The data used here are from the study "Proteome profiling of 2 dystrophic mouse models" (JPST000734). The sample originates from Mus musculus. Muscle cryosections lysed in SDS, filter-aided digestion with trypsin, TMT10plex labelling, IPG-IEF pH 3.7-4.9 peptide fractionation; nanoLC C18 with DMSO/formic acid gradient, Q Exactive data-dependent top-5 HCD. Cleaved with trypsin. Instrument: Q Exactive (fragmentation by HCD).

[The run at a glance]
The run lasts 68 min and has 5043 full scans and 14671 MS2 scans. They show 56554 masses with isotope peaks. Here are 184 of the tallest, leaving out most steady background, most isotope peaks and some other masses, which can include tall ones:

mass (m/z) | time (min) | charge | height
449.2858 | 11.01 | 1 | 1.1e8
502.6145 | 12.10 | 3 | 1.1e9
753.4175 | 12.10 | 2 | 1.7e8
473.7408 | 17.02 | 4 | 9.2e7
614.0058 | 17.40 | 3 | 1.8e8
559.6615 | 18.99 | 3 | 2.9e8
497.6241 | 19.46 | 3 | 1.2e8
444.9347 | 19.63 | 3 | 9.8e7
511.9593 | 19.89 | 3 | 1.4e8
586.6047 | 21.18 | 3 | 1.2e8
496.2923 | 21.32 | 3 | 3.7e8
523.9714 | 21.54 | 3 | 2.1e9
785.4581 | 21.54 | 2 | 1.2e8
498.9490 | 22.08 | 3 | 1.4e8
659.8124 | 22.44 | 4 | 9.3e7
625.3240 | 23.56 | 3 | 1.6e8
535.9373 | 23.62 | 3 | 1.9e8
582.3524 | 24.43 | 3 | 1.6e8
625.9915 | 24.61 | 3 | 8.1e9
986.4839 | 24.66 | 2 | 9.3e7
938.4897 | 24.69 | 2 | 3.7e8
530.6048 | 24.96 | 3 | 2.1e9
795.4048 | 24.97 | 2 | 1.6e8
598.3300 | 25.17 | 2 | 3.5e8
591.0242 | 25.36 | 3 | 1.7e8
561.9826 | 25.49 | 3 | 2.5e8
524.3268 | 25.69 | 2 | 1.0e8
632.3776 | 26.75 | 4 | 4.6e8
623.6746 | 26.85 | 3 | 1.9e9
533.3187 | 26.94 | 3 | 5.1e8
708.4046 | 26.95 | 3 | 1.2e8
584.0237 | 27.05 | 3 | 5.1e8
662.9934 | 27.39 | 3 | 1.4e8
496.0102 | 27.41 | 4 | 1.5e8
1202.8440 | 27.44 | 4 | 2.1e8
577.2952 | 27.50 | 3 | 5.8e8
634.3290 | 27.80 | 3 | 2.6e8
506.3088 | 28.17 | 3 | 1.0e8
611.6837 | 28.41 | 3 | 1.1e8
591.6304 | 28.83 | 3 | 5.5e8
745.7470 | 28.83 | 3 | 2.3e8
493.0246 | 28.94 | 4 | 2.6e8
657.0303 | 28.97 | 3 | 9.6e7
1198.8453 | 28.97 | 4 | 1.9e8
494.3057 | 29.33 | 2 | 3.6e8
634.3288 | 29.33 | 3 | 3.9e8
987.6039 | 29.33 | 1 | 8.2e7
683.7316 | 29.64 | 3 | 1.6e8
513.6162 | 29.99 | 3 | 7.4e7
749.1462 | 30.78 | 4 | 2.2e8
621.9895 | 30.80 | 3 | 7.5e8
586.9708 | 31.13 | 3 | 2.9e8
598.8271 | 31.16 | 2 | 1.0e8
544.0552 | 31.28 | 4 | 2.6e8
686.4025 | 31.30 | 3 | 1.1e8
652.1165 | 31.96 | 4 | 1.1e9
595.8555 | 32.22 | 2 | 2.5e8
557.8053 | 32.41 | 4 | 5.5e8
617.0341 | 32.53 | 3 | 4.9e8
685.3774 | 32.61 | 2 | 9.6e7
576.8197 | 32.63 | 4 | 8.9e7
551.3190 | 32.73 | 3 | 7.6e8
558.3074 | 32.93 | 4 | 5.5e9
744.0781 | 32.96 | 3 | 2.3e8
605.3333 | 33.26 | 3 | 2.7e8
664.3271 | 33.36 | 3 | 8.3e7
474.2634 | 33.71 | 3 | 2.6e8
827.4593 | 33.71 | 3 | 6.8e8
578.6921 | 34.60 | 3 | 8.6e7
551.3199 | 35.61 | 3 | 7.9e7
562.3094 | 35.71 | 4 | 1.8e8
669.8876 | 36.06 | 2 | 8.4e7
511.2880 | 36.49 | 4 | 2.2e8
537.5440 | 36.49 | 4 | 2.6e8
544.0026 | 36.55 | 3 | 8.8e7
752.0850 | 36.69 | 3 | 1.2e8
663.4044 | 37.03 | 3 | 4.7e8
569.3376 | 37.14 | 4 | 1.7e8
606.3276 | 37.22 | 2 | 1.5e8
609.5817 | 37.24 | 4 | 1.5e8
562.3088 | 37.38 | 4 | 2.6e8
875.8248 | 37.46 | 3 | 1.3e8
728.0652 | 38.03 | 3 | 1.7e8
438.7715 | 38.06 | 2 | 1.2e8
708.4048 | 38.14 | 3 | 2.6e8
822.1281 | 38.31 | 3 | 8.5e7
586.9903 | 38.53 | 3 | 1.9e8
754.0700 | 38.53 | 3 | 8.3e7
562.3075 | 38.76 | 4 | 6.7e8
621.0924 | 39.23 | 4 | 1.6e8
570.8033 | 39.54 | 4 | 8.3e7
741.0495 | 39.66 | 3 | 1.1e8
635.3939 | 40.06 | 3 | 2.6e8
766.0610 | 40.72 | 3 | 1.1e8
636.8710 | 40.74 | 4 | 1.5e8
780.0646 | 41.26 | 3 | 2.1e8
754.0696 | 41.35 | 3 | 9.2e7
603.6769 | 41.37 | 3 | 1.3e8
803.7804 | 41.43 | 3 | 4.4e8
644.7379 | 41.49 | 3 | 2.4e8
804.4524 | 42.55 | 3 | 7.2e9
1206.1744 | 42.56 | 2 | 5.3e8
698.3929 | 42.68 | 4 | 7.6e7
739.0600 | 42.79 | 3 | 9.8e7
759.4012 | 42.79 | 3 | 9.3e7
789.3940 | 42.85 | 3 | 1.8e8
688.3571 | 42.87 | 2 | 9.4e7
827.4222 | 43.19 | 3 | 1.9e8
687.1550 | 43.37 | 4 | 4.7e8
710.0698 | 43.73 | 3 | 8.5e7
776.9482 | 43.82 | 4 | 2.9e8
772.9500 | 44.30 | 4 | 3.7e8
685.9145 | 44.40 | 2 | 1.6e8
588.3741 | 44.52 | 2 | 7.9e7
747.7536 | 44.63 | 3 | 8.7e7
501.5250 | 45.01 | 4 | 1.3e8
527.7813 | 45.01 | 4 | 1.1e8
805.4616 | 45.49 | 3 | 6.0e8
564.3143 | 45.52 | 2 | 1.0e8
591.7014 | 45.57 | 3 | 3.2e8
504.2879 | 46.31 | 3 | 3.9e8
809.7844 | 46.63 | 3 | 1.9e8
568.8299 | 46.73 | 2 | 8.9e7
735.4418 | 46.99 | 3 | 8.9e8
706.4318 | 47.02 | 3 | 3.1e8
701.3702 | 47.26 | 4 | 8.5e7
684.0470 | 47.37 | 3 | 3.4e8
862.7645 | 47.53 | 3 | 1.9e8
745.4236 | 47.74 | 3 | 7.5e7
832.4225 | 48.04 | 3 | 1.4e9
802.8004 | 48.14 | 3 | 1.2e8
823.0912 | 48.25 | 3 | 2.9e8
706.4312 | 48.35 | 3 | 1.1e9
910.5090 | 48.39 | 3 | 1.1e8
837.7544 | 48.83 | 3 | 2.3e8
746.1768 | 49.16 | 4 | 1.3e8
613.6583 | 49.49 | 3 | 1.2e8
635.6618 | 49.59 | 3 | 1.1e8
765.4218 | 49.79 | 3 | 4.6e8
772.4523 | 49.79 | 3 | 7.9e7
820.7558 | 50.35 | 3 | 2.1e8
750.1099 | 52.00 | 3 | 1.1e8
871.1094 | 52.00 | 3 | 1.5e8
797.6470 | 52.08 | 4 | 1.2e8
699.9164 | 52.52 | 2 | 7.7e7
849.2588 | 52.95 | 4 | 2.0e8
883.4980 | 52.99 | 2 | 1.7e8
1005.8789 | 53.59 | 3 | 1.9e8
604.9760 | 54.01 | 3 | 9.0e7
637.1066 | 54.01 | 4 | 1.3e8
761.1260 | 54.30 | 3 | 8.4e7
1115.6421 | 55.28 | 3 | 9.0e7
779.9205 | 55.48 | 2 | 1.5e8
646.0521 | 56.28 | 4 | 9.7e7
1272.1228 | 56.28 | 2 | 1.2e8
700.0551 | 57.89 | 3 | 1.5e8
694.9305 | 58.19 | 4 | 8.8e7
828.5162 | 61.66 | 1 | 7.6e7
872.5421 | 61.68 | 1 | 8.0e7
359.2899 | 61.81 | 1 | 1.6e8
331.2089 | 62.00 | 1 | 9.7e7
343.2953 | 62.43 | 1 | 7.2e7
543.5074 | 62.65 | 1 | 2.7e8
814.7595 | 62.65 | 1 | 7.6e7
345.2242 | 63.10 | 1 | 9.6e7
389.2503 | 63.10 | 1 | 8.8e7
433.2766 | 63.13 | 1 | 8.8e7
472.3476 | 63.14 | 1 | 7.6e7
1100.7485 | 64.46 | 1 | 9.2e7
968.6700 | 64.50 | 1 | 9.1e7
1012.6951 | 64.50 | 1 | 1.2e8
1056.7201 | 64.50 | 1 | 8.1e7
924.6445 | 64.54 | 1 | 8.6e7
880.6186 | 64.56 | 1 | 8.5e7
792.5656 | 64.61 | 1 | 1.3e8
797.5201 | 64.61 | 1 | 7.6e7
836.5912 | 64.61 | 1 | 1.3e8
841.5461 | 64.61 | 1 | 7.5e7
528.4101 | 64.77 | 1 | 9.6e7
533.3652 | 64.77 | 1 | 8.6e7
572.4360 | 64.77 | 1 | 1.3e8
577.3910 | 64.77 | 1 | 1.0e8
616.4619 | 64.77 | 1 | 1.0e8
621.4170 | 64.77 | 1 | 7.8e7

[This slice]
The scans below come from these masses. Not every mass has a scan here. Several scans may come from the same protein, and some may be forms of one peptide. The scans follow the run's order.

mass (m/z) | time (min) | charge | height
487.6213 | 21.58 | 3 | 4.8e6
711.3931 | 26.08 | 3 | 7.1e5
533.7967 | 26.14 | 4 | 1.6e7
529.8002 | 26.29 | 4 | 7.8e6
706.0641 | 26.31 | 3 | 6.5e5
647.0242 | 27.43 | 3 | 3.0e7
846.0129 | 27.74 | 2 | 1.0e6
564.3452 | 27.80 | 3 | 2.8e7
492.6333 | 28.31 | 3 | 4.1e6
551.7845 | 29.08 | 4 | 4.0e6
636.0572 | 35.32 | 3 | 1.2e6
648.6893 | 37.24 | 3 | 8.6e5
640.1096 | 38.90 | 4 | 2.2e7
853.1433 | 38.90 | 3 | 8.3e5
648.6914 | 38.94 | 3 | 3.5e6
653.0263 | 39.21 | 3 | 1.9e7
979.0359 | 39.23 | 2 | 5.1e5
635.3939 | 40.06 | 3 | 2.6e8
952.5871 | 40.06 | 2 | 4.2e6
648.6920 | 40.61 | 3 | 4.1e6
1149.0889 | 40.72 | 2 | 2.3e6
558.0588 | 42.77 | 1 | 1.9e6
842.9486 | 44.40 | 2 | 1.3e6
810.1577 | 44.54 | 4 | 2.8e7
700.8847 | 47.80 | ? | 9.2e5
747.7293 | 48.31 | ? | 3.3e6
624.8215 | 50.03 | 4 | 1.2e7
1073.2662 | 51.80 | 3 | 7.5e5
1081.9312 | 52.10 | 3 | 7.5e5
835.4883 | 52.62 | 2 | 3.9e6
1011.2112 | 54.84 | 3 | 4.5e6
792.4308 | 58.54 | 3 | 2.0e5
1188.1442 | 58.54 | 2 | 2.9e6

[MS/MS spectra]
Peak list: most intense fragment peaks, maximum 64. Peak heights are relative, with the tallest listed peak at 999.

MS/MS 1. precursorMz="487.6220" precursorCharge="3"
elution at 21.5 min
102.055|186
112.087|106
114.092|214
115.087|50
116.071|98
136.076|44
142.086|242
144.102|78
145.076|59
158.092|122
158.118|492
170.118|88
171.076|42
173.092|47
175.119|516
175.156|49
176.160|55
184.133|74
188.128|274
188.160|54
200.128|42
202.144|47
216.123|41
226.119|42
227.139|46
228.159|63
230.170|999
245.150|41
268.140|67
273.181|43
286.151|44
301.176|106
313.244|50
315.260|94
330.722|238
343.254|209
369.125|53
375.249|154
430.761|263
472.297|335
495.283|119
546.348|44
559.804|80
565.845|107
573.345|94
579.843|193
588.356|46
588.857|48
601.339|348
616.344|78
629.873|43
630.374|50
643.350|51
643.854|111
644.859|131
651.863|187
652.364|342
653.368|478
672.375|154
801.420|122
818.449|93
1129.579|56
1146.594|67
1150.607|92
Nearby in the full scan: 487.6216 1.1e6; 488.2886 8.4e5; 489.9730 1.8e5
Annotation:
102.055  imm. E
112.087  imm. R-NH3
158.092  y1-NH3
175.119  y1
230.170  intact tag
286.151  y2-NH3
315.260  a1
330.722  y3^2
343.254  b1
430.761  y5^2
472.297  b2
495.283  y6^2
559.804  y7^2
573.345  a3
579.843  b6^2
601.339  b3
672.375  b4
801.420  b5
Potential peptides:
1. [TMT6plex]-LEEAQ[Deamidated]K[TMT6plex]QR, probability 0.99

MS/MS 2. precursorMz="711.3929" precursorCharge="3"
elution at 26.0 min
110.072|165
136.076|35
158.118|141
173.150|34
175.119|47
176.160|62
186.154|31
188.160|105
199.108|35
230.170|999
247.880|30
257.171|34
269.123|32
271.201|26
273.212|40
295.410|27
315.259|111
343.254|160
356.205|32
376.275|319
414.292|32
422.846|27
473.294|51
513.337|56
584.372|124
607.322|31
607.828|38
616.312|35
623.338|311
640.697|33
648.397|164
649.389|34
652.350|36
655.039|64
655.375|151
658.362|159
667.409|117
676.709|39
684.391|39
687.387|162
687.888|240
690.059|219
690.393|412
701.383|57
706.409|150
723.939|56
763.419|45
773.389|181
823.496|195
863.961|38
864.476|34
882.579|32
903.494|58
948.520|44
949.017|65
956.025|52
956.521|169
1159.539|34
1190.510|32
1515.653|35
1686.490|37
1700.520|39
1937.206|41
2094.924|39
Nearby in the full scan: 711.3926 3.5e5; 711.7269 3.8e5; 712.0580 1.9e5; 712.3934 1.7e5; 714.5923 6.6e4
Annotation:
110.072  imm. H
230.170  intact tag
257.171  y2^2
315.259  a1
343.254  b1
376.275  y1
414.292  b2
513.337  y2
584.372  y3
623.338  b7^2
658.362  b4
667.409  y4-CH4SO
690.059  p-CH4SO^3
690.393  p-CH4SO^3 M+1
701.383  b9^2
773.389  b5
823.496  y6-CH4SO
Potential peptides:
1. [TMT6plex]-LAEDDK[TMT6plex]DGVM[Oxidation]AHK[TMT6plex], probability 0.99

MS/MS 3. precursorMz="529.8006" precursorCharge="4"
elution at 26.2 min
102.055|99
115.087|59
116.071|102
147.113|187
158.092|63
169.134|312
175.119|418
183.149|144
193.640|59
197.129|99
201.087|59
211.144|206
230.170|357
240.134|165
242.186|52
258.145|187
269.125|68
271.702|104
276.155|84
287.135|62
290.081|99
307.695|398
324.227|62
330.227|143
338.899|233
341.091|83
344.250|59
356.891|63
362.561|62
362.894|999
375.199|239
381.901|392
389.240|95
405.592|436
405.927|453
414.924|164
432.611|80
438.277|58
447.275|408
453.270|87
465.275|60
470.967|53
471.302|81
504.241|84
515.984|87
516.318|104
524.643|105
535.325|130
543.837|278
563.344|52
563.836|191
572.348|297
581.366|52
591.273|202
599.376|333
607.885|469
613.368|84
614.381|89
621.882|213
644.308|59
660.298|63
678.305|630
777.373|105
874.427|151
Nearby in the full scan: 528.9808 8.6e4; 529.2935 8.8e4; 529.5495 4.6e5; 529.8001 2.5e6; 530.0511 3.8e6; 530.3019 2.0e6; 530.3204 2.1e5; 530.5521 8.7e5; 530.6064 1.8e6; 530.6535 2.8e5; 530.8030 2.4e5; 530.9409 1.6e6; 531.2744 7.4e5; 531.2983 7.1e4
Annotation:
102.055  imm. E
158.092  y1-NH3
169.134  internal VP-CO
175.119  y1
193.640  b1^2
197.129  internal VP
201.087  internal EA
230.170  intact tag
287.135  y2-NH3
307.695  b3^2
362.894  b5^3
375.199  y3
381.901  b6^3
414.924  b7^3
447.275  b8^3
504.241  y4
535.325  b5-NH3^2
543.837  b5^2
563.344  b6-H2O^2
563.836  b6-NH3^2
572.348  b6^2
591.273  y5
613.368  b7-NH3^2
614.381  b3
621.882  b7^2
660.298  y6-H2O
678.305  y6
777.373  y7
874.427  y8
Potential peptides:
1. [TMT6plex]-RLDK[TMT6plex]DGVPVSSEAER, probability 0.99

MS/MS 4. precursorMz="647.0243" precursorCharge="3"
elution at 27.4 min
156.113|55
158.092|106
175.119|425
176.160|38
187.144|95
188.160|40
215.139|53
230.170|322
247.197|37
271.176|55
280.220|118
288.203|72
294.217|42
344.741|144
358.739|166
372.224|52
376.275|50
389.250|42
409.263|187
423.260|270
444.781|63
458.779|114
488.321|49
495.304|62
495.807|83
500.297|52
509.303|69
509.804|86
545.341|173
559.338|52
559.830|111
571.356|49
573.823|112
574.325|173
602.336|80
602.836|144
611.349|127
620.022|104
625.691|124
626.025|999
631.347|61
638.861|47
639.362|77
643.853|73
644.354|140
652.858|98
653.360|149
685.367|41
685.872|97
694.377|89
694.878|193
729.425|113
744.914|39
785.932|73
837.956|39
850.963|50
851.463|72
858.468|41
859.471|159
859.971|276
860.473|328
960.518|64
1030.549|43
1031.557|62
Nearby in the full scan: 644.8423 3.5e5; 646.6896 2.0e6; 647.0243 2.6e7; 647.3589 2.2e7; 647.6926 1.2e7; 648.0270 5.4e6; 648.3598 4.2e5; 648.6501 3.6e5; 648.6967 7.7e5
Annotation:
158.092  y1-NH3
175.119  y1
230.170  intact tag
271.176  y2-NH3
288.203  y2
294.217  b1^2
358.739  b2^2
372.224  y3-NH3
389.250  y3
423.260  b3^2
458.779  b4^2
488.321  y4
500.297  b5-H2O^2
509.303  b5^2
509.804  b5^2 M+1
571.356  y5-CH4SO
573.823  b6^2
602.336  b7^2
625.691  p-CH4SO^3
643.853  b8-H2O^2
652.858  b8^2
653.360  b8^2 M+1
729.425  y7-CH4SO
858.468  y8-CH4SO
1030.549  y10-CH4SO
Potential peptides:
1. [TMT6plex]-K[TMT6plex]EEATEGTM[Oxidation]VTLR, probability 0.99

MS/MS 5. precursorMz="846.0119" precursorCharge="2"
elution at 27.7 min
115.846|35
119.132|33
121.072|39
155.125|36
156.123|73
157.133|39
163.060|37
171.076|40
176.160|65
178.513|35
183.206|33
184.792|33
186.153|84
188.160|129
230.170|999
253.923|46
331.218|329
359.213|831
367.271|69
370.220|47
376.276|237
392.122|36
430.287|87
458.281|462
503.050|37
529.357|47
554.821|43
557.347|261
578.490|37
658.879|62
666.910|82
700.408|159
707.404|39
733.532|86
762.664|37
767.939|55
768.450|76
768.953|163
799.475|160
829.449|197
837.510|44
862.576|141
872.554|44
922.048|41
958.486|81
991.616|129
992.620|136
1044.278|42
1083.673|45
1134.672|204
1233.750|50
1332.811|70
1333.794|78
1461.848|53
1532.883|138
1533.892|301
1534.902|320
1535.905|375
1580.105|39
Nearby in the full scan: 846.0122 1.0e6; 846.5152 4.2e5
Annotation:
230.170  intact tag
331.218  a1
359.213  b1
376.276  y1
430.287  a2
458.281  b2
529.357  a3
557.347  b3
666.910  y7^2
700.408  b4
733.532  y2
829.449  b5
862.576  y3
958.486  b6
991.616  y4
992.620  y4 M+1
1134.672  y5
1233.750  y6
1332.811  y7
Potential peptides:
1. [TMT6plex]-EVVE[Methyl]EEK[TMT6plex]K[TMT6plex], probability 0.90

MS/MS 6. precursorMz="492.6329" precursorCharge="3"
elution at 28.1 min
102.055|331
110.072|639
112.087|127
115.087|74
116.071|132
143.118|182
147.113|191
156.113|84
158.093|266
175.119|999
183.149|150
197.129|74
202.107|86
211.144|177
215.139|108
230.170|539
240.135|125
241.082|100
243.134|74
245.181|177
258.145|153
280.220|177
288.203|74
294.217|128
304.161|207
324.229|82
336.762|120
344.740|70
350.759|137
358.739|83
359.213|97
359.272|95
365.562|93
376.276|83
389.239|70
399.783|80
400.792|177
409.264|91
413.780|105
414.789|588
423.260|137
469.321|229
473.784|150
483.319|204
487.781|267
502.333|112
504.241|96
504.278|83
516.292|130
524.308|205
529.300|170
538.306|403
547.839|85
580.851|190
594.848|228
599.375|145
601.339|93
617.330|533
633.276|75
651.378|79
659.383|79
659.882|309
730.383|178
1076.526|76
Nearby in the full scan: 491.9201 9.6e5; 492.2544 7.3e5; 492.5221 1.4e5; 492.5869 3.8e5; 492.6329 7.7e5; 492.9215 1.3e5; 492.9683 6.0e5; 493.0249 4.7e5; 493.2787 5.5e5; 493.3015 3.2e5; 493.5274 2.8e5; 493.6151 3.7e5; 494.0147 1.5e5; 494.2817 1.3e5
Annotation:
102.055  imm. E
112.087  imm. R-NH3
158.093  y1-NH3
175.119  y1
230.170  intact tag
288.203  y2
294.217  b1^2
358.739  b2^2
423.260  b3^2
487.781  b4^2
502.333  y4
529.300  b5-H2O^2
538.306  b5^2
594.848  b6^2
Potential peptides:
1. [TMT6plex]-K[TMT6plex]EEETLLR, probability 0.99

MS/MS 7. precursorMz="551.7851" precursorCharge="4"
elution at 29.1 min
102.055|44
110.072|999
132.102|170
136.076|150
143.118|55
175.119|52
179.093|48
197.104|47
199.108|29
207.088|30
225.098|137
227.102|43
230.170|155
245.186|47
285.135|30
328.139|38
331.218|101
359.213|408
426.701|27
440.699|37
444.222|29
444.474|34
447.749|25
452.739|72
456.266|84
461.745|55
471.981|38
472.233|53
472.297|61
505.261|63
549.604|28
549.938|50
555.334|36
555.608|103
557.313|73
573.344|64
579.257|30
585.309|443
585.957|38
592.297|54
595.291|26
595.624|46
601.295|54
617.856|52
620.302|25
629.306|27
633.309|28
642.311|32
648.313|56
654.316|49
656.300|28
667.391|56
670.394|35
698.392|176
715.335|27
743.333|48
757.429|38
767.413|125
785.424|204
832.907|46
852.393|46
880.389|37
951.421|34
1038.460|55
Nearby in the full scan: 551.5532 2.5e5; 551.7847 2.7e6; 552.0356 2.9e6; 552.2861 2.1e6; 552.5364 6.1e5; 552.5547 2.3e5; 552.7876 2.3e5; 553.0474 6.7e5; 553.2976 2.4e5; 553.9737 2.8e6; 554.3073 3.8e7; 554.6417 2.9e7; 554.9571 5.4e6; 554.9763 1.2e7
Annotation:
102.055  imm. E
110.072  imm. H
132.102  y1
197.104  internal SH-CO
199.108  internal PE-CO
207.088  internal SH-H2O
225.098  internal SH
227.102  internal PE
230.170  intact tag
245.186  y2
331.218  a1
359.213  b1
452.739  b6-H2O^2
456.266  b2
461.745  b6^2
505.261  b7^2
555.608  b13^3
557.313  a3
585.309  b3
601.295  b14^3
633.309  y12-NH3^2
670.394  a4
698.392  b4
757.429  a5
767.413  b5-H2O
785.424  b5
832.907  b13^2
Potential peptides:
1. [TMT6plex]-EPELSHSGSERPEHTGLL, probability 0.99

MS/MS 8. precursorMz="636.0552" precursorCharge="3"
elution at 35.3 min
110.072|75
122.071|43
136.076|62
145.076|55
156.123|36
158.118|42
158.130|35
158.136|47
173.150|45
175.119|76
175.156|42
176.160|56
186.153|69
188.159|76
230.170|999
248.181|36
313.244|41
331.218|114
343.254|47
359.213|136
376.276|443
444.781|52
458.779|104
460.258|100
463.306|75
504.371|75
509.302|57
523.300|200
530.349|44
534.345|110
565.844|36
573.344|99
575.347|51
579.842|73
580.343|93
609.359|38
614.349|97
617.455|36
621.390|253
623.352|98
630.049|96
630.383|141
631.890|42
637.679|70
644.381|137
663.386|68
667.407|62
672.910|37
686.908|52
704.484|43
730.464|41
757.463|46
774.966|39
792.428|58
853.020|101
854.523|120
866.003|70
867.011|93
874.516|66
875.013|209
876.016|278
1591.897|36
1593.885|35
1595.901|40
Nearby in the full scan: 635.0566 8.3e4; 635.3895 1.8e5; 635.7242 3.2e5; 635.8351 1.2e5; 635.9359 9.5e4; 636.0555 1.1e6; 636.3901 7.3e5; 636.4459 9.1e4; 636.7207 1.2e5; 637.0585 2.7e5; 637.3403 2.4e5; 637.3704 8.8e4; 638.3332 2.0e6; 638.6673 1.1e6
Annotation:
230.170  intact tag
331.218  a1
359.213  b1
376.276  y1
460.258  b2
463.306  y2
534.345  y3
573.344  b3
575.347  y6^2
630.049  p-H2O^3
630.383  p-NH3^3
631.890  y7^2
644.381  b4
663.386  y4
667.407  y8^2
686.908  b8^2
757.463  b5
792.428  y5
Potential peptides:
1. [TMT6plex]-ETLAIK[TMT6plex]EEASK[TMT6plex], probability 0.99

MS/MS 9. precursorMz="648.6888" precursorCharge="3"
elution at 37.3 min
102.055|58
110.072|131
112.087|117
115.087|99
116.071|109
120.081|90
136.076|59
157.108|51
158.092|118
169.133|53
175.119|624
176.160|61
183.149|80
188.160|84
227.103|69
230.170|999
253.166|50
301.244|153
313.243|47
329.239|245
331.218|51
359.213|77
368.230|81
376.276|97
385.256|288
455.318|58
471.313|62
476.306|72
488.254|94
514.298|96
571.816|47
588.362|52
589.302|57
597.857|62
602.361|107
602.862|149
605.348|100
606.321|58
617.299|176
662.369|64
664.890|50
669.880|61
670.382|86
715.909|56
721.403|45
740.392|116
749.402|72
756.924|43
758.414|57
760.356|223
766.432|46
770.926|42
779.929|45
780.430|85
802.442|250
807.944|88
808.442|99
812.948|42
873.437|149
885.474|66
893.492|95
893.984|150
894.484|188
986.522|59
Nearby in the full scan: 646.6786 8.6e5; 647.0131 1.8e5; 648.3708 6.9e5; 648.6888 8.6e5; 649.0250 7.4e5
Annotation:
102.055  imm. E
112.087  imm. R-NH3
157.108  y1-H2O
158.092  y1-NH3
175.119  y1
230.170  intact tag
331.218  a1
359.213  b1
488.254  b2
571.816  b7^2
589.302  a3
606.321  y5
617.299  b3
669.880  b9^2
670.382  b9^2 M+1
760.356  b4
770.926  b11^2
802.442  y7
873.437  b5
885.474  b13^2
986.522  b6
Potential peptides:
1. [TMT6plex]-EEEE[Methyl]LLRPVTTTQR, probability 0.90

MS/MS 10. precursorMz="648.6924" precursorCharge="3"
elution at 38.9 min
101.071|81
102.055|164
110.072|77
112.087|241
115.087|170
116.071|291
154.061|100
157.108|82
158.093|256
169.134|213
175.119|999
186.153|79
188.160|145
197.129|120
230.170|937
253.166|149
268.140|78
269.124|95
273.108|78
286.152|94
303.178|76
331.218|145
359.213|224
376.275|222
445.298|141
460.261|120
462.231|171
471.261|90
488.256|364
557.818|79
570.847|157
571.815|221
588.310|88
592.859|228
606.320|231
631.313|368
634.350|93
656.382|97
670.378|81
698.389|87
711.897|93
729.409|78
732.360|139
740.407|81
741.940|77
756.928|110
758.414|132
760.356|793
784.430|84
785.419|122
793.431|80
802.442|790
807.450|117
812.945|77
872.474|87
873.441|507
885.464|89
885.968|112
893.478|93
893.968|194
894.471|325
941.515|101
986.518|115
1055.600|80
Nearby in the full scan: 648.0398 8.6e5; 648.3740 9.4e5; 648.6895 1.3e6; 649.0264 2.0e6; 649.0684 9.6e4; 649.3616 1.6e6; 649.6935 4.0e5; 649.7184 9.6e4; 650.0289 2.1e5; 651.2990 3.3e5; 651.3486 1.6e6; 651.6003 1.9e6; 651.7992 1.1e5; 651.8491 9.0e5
The same precursor as scan 9, but 2 min later. A modification may sit on another residue here, which would move the fragments between the two sites. The peaks in common include scan 9's b2, b4, b5, b6, b7^2, y1, y5 and y7.
Annotation:
101.071  imm. Q
102.055  imm. E
112.087  imm. R-NH3
157.108  y1-H2O
158.093  y1-NH3
169.134  internal PV-CO
175.119  y1
197.129  internal PV
230.170  intact tag
273.108  internal EE[Methyl]
286.152  y2-NH3
303.178  y2
331.218  a1
359.213  b1
460.261  a2
471.261  y8-NH3^2
488.256  b2
571.815  b7^2
588.310  y5-H2O
592.859  y10^2
606.320  y5
631.313  b3
732.360  a4
760.356  b4
784.430  y7-H2O
785.419  y7-NH3
793.431  y13^2
802.442  y7
873.441  b5
941.515  y8-NH3
986.518  b6
Potential peptides:
1. [TMT6plex]-EEE[Methyl]ELLRPVTTTQR, probability 0.85
2. something else, probability 0.15

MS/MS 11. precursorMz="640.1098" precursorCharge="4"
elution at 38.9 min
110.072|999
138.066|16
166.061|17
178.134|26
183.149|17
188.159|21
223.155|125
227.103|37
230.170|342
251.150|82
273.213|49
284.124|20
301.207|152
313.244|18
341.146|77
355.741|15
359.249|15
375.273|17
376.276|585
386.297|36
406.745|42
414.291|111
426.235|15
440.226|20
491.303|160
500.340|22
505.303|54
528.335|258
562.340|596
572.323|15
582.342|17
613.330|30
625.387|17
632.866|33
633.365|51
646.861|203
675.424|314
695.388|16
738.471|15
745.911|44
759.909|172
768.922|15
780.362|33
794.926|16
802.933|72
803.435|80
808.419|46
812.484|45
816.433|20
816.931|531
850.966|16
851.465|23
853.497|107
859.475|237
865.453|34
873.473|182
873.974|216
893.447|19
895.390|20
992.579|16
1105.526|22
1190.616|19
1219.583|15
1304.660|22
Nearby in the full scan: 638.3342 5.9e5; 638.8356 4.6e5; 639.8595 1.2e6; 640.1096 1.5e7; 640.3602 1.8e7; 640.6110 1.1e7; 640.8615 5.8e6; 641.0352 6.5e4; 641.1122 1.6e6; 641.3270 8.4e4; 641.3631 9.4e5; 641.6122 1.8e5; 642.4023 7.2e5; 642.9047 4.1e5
Annotation:
110.072  imm. H
223.155  internal LH-CO
227.103  internal EP
230.170  intact tag
251.150  internal LH
273.213  a1
284.124  internal PGE
301.207  b1
341.146  internal PEN
359.249  y1-NH3
376.276  y1
386.297  a2
406.745  y5^2
414.291  b2
440.226  internal RPGE
491.303  y2
500.340  a3
505.303  b7^2
528.335  b3
562.340  y3
582.342  b9^2
625.387  b4
646.861  b10^2
675.424  y4
695.388  b11^2
738.471  b5
759.909  b12^2
808.419  b13-NH3^2
812.484  y5
816.931  b13^2
853.497  b6
873.473  b14^2
873.974  b14^2 M+1
992.579  b7-NH3
Potential peptides:
1. [TMT6plex]-AINPIDRPGEPENLHIADK[TMT6plex], probability 0.99

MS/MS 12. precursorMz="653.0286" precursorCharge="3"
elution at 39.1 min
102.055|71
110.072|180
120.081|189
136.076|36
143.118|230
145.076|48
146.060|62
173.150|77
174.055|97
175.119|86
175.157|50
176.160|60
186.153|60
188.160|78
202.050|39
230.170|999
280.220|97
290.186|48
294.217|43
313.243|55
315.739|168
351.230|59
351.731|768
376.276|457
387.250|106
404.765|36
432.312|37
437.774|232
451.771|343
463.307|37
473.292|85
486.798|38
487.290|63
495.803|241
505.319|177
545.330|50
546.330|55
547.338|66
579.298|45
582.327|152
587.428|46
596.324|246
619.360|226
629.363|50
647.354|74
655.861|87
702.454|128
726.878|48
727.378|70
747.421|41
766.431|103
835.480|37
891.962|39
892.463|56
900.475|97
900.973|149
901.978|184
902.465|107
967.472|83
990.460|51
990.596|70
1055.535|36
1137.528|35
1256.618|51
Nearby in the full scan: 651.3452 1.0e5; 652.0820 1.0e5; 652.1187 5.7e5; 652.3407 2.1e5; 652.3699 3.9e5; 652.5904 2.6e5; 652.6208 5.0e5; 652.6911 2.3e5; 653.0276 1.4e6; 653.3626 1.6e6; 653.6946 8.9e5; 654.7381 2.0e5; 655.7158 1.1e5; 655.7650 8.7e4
Annotation:
102.055  imm. E
120.081  imm. F
230.170  intact tag
294.217  b1^2
351.731  b2^2
376.276  y1
387.250  b3^2
451.771  b4^2
487.290  b5^2
505.319  y2
587.428  b1
596.324  b6^2
619.360  y3
647.354  p-NH3^3
702.454  b2
726.878  b8^2
727.378  b8^2 M+1
766.431  y4
967.472  y5-NH3
1055.535  y6
Potential peptides:
1. [TMT6plex]-K[TMT6plex]DAEAW[Dioxidation]FNEK[TMT6plex], probability 0.90

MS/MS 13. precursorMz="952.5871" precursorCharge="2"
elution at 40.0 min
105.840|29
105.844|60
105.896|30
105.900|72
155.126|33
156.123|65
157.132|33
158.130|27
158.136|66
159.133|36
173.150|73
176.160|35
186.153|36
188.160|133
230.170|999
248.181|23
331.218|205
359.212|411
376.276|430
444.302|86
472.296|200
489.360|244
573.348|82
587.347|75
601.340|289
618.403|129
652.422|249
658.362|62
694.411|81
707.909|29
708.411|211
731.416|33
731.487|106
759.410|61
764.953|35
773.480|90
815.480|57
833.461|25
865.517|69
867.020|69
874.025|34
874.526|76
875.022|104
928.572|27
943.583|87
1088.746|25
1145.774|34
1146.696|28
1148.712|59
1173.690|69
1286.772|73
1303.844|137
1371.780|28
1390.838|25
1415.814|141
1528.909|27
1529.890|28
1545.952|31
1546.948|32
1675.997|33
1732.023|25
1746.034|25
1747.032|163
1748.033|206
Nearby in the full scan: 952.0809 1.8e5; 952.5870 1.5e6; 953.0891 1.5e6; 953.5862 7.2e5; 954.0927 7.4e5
Annotation:
230.170  intact tag
331.218  a1
359.212  b1
376.276  y1
444.302  a2
472.296  b2
489.360  y2
573.348  a3
587.347  b7^2
601.340  b3
618.403  y3
652.422  y8^2
658.362  b4
708.411  b9^2
731.416  a5
731.487  y4
759.410  b5
764.953  b10^2
773.480  y10^2
943.583  p-H2O^2
1088.746  y5
1145.774  y6
1173.690  b7
1286.772  b8
1303.844  y8
1415.814  b9
1528.909  b10
1545.952  y10
1546.948  y10 M+1
Potential peptides:
1. [TMT6plex]-ELEGTGK[TMT6plex]LEIK[TMT6plex], probability 0.99

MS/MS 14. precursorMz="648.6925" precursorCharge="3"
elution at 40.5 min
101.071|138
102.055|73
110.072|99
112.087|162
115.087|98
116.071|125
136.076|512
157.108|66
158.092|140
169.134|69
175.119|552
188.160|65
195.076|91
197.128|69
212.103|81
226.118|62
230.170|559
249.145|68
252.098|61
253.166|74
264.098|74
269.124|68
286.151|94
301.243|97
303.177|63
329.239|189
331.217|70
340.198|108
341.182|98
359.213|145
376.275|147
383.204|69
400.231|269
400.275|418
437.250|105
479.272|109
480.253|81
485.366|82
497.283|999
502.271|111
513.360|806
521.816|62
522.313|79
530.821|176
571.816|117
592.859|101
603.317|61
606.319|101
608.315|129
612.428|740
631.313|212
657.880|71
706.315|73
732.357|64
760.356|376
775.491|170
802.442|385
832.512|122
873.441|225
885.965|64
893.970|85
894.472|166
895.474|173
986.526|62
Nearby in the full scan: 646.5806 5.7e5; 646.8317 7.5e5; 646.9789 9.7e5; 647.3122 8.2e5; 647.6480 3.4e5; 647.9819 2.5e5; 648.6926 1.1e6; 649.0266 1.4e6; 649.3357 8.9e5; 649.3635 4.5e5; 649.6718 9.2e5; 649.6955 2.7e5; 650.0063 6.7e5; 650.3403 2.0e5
Same precursor as scan 10, but 2 min later. A modification may sit on another residue here, which would move the fragments between the two sites. Shared peaks include that scan's b5, b6, b7^2, y1, y2, y5, y7 and y10^2.
Annotation:
101.071  imm. Q
102.055  imm. E
112.087  imm. R-NH3
157.108  y1-H2O
158.092  y1-NH3
175.119  y1
230.170  intact tag
286.151  y2-NH3
303.177  y2
331.217  a1
359.213  b1
502.271  b2
571.816  b7^2
592.859  y10^2
603.317  a3
606.319  y5
631.313  b3
732.357  a4
760.356  b4
802.442  y7
873.441  b5
986.526  b6
Potential peptides:
1. [TMT6plex]-EE[Methyl]EELLRPVTTTQR, probability 0.85
2. something else, probability 0.15

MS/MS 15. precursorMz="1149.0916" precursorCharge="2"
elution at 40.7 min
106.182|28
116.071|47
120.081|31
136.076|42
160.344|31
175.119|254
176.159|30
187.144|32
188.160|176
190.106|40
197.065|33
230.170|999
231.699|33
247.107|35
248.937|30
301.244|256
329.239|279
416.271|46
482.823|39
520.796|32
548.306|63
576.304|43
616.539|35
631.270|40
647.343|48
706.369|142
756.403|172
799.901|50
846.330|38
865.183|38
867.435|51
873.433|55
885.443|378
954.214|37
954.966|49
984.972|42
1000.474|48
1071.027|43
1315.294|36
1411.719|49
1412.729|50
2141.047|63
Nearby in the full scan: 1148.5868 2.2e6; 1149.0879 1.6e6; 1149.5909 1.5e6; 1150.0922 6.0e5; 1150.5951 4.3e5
Annotation:
120.081  imm. F
136.076  imm. Y
175.119  y1
230.170  intact tag
301.244  a1
329.239  b1
416.271  b2
548.306  a3
576.304  b3
647.343  b4
706.369  b8^2
756.403  y6
867.435  y7-H2O
885.443  y7
1000.474  y8
1411.719  b8
1412.729  b8 M+1
Potential peptides:
1. [TMT6plex]-VSC[Carbamidomethyl]AYK[TMT6plex]EDEGFYTIR picked at isotope +1, probability 0.99

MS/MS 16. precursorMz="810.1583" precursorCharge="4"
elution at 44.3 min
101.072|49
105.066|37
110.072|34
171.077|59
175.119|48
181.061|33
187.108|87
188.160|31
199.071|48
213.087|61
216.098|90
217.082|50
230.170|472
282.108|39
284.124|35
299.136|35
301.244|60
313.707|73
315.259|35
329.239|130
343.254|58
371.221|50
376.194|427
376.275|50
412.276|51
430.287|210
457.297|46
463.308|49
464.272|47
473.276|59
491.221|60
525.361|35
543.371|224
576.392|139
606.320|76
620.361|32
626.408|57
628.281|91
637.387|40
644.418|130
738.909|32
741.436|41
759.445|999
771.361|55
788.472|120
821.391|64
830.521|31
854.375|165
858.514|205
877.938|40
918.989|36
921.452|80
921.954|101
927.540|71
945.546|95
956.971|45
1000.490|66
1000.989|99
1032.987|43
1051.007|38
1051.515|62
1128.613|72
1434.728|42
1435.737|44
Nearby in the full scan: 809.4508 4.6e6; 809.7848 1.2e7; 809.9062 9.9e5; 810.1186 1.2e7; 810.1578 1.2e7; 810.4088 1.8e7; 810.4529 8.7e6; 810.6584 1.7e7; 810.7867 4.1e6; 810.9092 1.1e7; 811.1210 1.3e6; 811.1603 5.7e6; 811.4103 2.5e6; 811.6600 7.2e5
Annotation:
101.072  imm. Q
110.072  imm. H
175.119  y1
187.108  internal VS
199.071  internal TD-H2O
216.098  internal SQ
217.082  internal TD
230.170  intact tag
301.244  a1
329.239  b1
376.194  y4
412.276  b2-H2O
430.287  b2
491.221  y5
525.361  b3-H2O
543.371  b3
606.320  y9^2
626.408  b4-H2O
628.281  y6
644.418  b4
741.436  b5-H2O
759.445  b5
771.361  y11-NH3^2
830.521  a6
854.375  y8
858.514  b6
927.540  b7-H2O
945.546  b7
Potential peptides:
1. [TMT6plex]-VTLTDVSQTSASLM[Oxidation]W[Dioxidation]EK[TMT6plex]PEHDGGSR, probability 0.80
2. something else, probability 0.20

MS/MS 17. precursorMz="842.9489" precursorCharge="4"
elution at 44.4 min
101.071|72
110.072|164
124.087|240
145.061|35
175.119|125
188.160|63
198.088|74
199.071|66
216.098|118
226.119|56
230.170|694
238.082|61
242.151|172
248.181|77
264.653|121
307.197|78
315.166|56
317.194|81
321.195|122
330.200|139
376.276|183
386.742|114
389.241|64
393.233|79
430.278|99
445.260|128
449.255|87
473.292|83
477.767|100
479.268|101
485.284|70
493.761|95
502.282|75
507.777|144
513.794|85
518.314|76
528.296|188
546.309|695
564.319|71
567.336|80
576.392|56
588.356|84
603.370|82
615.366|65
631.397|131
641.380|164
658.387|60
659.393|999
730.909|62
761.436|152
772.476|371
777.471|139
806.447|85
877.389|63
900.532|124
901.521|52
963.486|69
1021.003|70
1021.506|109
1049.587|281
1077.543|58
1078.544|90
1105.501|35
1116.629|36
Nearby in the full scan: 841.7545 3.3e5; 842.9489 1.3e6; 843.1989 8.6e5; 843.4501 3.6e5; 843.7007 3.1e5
Annotation:
101.071  imm. Q
110.072  imm. H
145.061  internal SG
175.119  y1
198.088  internal QS-H2O
216.098  internal QS
230.170  intact tag
242.151  internal IQ
315.166  internal SGAV
317.194  y3
389.241  y7^2
430.278  y4
445.260  b2
473.292  internal DK[TMT6plex]
518.314  a3
528.296  b3-H2O
546.309  b3
567.336  y5
631.397  a4
641.380  b4-H2O
659.393  b4
761.436  y12^2
772.476  b5
777.471  y7
900.532  b6
963.486  y15^2
1021.003  y16^2
1021.506  y16^2 M+1
1049.587  y10
1077.543  y17^2
Potential peptides:
1. [TMT6plex]-SQTIIQSGAVIDC[Carbamidomethyl]EDK[TMT6plex]N[Deamidated]GNTPLHIAAR picked at isotope +1, probability 0.90

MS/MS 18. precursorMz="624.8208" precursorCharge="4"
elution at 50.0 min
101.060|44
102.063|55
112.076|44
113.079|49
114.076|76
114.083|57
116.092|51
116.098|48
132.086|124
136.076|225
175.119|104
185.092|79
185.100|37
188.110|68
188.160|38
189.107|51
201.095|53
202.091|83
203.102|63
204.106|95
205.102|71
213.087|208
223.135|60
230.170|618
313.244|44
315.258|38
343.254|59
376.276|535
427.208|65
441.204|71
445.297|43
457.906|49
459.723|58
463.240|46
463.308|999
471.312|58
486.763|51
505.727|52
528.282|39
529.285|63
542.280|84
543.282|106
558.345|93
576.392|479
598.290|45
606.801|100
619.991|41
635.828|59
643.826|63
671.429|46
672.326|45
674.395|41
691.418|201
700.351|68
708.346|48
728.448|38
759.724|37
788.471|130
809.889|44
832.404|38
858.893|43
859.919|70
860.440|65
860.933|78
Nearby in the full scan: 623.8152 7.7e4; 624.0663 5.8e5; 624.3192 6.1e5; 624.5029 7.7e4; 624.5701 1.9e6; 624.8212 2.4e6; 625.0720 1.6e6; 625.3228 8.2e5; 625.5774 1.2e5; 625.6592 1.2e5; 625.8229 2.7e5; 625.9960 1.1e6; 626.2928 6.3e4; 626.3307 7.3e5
Annotation: no assignments
Potential peptides: not identified

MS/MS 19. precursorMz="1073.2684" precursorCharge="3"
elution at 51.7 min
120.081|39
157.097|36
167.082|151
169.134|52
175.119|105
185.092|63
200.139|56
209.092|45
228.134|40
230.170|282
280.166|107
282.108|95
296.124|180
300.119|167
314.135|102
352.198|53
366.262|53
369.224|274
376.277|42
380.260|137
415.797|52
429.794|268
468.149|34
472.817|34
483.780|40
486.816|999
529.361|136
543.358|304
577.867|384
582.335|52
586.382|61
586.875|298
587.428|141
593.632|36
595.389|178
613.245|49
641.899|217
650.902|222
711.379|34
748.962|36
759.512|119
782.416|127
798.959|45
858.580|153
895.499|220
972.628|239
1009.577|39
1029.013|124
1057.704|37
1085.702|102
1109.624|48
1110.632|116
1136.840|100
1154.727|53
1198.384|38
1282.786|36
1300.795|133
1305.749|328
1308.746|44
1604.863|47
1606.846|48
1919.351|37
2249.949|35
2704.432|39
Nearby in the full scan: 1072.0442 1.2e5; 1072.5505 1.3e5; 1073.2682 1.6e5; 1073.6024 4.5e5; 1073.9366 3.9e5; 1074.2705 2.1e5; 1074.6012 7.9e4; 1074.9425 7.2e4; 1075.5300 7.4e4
Annotation:
157.097  internal PS-CO
167.082  internal PS-H2O
175.119  y1
185.092  internal PS
200.139  internal NI-CO
228.134  internal NI
230.170  intact tag
282.108  internal PSD-H2O
296.124  internal PSE-H2O
300.119  internal PSD
314.135  internal PSE
352.198  y3-NH3
369.224  y3
380.260  b3^2
429.794  b4^2
486.816  b5^2
543.358  b6^2
577.867  b7-H2O^2
582.335  y5
586.875  b7^2
587.428  b1
613.245  internal PSEPSD
641.899  b8-H2O^2
650.902  b8^2
711.379  y6
759.512  b3
782.416  y7
798.959  b11-NH3^2
858.580  b4
895.499  y8
972.628  b5
1085.702  b6
1109.624  y10
1154.727  b7-H2O
1282.786  b8-H2O
1300.795  b8
1305.749  y12
1604.863  y15
Potential peptides:
1. [TMT6plex]-K[TMT6plex]TAVNISQPSEPSDPVTILAENVPPR, probability 0.99

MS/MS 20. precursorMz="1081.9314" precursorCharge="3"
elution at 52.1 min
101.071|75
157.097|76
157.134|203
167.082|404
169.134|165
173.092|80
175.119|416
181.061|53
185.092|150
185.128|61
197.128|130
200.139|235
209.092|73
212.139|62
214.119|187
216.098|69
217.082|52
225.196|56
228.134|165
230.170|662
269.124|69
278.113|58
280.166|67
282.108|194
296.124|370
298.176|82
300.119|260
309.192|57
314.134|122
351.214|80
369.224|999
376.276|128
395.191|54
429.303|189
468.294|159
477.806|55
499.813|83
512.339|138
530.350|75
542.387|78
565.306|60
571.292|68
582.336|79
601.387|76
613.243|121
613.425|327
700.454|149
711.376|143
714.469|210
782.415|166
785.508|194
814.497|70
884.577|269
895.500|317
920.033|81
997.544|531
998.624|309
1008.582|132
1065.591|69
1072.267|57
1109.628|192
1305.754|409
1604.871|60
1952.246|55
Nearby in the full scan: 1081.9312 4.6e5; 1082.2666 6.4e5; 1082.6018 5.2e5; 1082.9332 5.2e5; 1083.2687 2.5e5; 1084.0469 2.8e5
Relative to scan 19, this peptide measures about 25.99 Da heavier. Shared peaks include that scan's y3, y5, y6, y7, y8, y10, y12 and y15. Shifted by that mass, divided by the ion's charge: scan 19's b1 to 613.425 (b4 here), b3 to 785.508 (b6 here), b4 to 884.577 (b7 here), b5 to 998.624 (b8 here), b5^2 to 499.813 (b8^2 here).
Annotation:
101.071  imm. Q
157.097  internal PS-CO
157.134  a2
167.082  internal PS-H2O
169.134  internal PV-CO
173.092  internal TA
175.119  y1
185.092  internal PS
185.128  b2
197.128  internal PV
200.139  internal NI-CO
214.119  internal VN
216.098  internal SQ
217.082  internal SE
228.134  internal NI
230.170  intact tag
280.166  internal PVT-H2O
282.108  internal PSD-H2O
296.124  internal PSE-H2O
298.176  internal PVT
300.119  internal PSD
314.134  internal PSE
351.214  y3-H2O
369.224  y3
429.303  internal AK[TMT6plex]
468.294  y4
499.813  b8^2
512.339  internal AK[TMT6plex]T-H2O
530.350  internal AK[TMT6plex]T
542.387  internal IAK[TMT6plex]
565.306  y5-NH3
582.336  y5
601.387  internal AK[TMT6plex]TA
613.243  internal PSEPSD
613.425  b4
711.376  y6
714.469  b5
782.415  y7
785.508  b6
884.577  b7
895.500  y8
998.624  b8
1008.582  y9
1109.628  y10
1305.754  y12
1604.871  y15
Potential peptides:
1. AIAK[TMT6plex]TAVNISQPSEPSDPVTILAENVPPR, probability 0.98

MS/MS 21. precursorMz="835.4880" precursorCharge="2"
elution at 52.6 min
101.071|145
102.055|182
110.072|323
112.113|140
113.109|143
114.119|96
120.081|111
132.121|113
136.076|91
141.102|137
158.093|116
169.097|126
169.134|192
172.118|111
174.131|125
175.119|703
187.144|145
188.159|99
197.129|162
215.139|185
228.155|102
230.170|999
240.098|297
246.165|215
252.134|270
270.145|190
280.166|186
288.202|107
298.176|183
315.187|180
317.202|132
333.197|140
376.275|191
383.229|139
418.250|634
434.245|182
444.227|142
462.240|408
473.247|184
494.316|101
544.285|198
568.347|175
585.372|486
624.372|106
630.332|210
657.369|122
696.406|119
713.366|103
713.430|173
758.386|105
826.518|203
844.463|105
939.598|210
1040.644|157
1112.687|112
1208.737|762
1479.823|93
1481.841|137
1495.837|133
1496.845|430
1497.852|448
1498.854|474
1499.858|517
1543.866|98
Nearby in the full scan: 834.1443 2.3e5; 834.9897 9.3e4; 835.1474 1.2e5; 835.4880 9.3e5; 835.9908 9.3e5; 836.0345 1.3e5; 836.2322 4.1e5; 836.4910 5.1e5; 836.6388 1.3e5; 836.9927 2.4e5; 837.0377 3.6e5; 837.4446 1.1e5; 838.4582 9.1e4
Annotation: no assignments
Potential peptides: no reliable match

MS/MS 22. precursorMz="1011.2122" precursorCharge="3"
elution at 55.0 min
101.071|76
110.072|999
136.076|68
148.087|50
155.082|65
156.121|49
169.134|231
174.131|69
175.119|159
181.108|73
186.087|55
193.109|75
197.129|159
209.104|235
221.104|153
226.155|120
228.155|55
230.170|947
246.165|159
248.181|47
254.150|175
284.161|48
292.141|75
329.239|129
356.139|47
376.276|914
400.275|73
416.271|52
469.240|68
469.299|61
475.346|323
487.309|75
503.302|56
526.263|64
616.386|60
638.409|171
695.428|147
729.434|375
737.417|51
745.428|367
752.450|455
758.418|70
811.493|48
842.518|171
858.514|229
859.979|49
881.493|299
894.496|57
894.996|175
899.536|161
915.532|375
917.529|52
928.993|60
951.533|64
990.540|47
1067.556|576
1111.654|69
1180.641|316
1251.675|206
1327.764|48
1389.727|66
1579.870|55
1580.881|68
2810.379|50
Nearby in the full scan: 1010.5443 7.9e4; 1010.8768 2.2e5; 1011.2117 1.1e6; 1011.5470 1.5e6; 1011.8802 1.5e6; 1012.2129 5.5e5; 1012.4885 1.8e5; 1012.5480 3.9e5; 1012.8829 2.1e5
Annotation: no assignments
Potential peptides: unidentified

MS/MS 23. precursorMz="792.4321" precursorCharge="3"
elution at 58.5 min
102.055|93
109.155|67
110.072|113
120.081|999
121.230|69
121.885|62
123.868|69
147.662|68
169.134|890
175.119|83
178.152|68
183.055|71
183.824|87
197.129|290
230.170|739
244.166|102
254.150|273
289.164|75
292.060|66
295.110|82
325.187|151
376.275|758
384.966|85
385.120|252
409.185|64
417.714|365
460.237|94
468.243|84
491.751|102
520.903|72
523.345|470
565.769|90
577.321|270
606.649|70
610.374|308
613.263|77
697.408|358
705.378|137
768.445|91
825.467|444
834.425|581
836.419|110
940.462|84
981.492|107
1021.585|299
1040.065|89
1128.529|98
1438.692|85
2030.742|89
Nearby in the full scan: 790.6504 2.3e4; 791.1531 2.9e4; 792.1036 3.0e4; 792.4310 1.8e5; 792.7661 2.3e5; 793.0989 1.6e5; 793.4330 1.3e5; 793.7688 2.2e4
Annotation:
102.055  imm. E
120.081  imm. F
169.134  internal PV-CO
197.129  internal PV
230.170  intact tag
254.150  internal PVG
295.110  internal FM[Oxidation]
325.187  internal PVGA
376.275  y1
523.345  y2
577.321  b3
610.374  y3
697.408  y4
705.378  b4
768.445  y5
825.467  y6
834.425  b5
981.492  b6
1021.585  y8
1128.529  b7
Potential peptides:
1. [TMT6plex]-LAM[Dioxidation]QEFM[Oxidation]ILPVGASSFK[TMT6plex], probability 0.90

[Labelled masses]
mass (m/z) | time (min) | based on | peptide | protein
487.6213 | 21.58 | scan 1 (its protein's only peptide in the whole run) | [TMT6plex]-LEEAQ[Deamidated]K[TMT6plex]QR | Plcb3 (rests on one peptide)
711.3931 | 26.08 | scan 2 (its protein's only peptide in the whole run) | [TMT6plex]-LAEDDK[TMT6plex]DGVM[Oxidation]AHK[TMT6plex] | Usp9x (or a close relative) (rests on one peptide)
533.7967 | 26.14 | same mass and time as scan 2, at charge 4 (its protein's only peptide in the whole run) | [TMT6plex]-LAEDDK[TMT6plex]DGVM[Oxidation]AHK[TMT6plex] | Usp9x (or a close relative) (rests on one peptide)
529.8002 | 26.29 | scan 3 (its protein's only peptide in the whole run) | [TMT6plex]-RLDK[TMT6plex]DGVPVSSEAER | Ergic3 (rests on one peptide)
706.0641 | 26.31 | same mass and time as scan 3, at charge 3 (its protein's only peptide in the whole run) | [TMT6plex]-RLDK[TMT6plex]DGVPVSSEAER | Ergic3 (rests on one peptide)
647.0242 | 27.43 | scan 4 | [TMT6plex]-K[TMT6plex]EEATEGTM[Oxidation]VTLR | Obscn
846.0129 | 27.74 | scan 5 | [TMT6plex]-EVVE[Methyl]EEK[TMT6plex]K[TMT6plex] | Mybpc2
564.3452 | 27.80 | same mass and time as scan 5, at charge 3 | [TMT6plex]-EVVE[Methyl]EEK[TMT6plex]K[TMT6plex] | Mybpc2
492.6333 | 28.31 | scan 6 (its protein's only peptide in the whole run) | [TMT6plex]-K[TMT6plex]EEETLLR | Snapc5 (rests on one peptide)
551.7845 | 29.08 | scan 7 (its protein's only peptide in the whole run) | [TMT6plex]-EPELSHSGSERPEHTGLL | Bcam (rests on one peptide)
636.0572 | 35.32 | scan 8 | [TMT6plex]-ETLAIK[TMT6plex]EEASK[TMT6plex] | Ttn
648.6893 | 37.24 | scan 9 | [TMT6plex]-EEEE[Methyl]LLRPVTTTQR | Ttn
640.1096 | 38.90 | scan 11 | [TMT6plex]-AINPIDRPGEPENLHIADK[TMT6plex] | Ttn
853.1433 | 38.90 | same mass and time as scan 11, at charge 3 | [TMT6plex]-AINPIDRPGEPENLHIADK[TMT6plex] | Ttn
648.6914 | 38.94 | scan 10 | [TMT6plex]-EEE[Methyl]ELLRPVTTTQR | Ttn
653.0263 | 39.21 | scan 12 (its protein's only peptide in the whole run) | [TMT6plex]-K[TMT6plex]DAEAW[Dioxidation]FNEK[TMT6plex] | KRT10 of Homo sapiens (or a close relative), a contaminant (rests on one peptide)
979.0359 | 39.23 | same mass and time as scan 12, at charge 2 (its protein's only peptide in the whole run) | [TMT6plex]-K[TMT6plex]DAEAW[Dioxidation]FNEK[TMT6plex] | KRT10 of Homo sapiens (or a close relative), a contaminant (rests on one peptide)
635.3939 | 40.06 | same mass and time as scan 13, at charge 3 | [TMT6plex]-ELEGTGK[TMT6plex]LEIK[TMT6plex] | Ttn
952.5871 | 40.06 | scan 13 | [TMT6plex]-ELEGTGK[TMT6plex]LEIK[TMT6plex] | Ttn
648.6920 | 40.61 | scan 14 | [TMT6plex]-EE[Methyl]EELLRPVTTTQR | Ttn
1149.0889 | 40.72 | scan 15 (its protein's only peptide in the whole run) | [TMT6plex]-VSC[Carbamidomethyl]AYK[TMT6plex]EDEGFYTIR picked at isotope +1 | Myom3 (rests on one peptide)
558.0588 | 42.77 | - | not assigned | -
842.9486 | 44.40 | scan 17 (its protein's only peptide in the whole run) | [TMT6plex]-SQTIIQSGAVIDC[Carbamidomethyl]EDK[TMT6plex]N[Deamidated]GNTPLHIAAR picked at isotope +1 | Ankrd28 (rests on one peptide)
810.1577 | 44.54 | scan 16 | [TMT6plex]-VTLTDVSQTSASLM[Oxidation]W[Dioxidation]EK[TMT6plex]PEHDGGSR (uncertain) | Ttn, if the peptide is right
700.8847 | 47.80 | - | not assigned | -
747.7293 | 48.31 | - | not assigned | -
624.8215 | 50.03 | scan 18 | not assigned | -
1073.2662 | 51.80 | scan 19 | [TMT6plex]-K[TMT6plex]TAVNISQPSEPSDPVTILAENVPPR | Ttn
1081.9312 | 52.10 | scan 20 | AIAK[TMT6plex]TAVNISQPSEPSDPVTILAENVPPR | Ttn
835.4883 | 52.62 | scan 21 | not assigned | -
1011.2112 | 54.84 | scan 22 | not assigned | -
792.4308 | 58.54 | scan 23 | [TMT6plex]-LAM[Dioxidation]QEFM[Oxidation]ILPVGASSFK[TMT6plex] | Eno3
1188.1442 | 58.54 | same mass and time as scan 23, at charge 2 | [TMT6plex]-LAM[Dioxidation]QEFM[Oxidation]ILPVGASSFK[TMT6plex] | Eno3

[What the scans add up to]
- Scans 8, 9, 10, 11, 13, 14, 19 and 20: 6 peptides of Titin (Ttn, A2ASS6). These scans cover residues 19883-19901, 21055-21083, 23290-23300, 33990-34003 and 34780-34790 of its 35213 residues. Scan 16 may belong here too.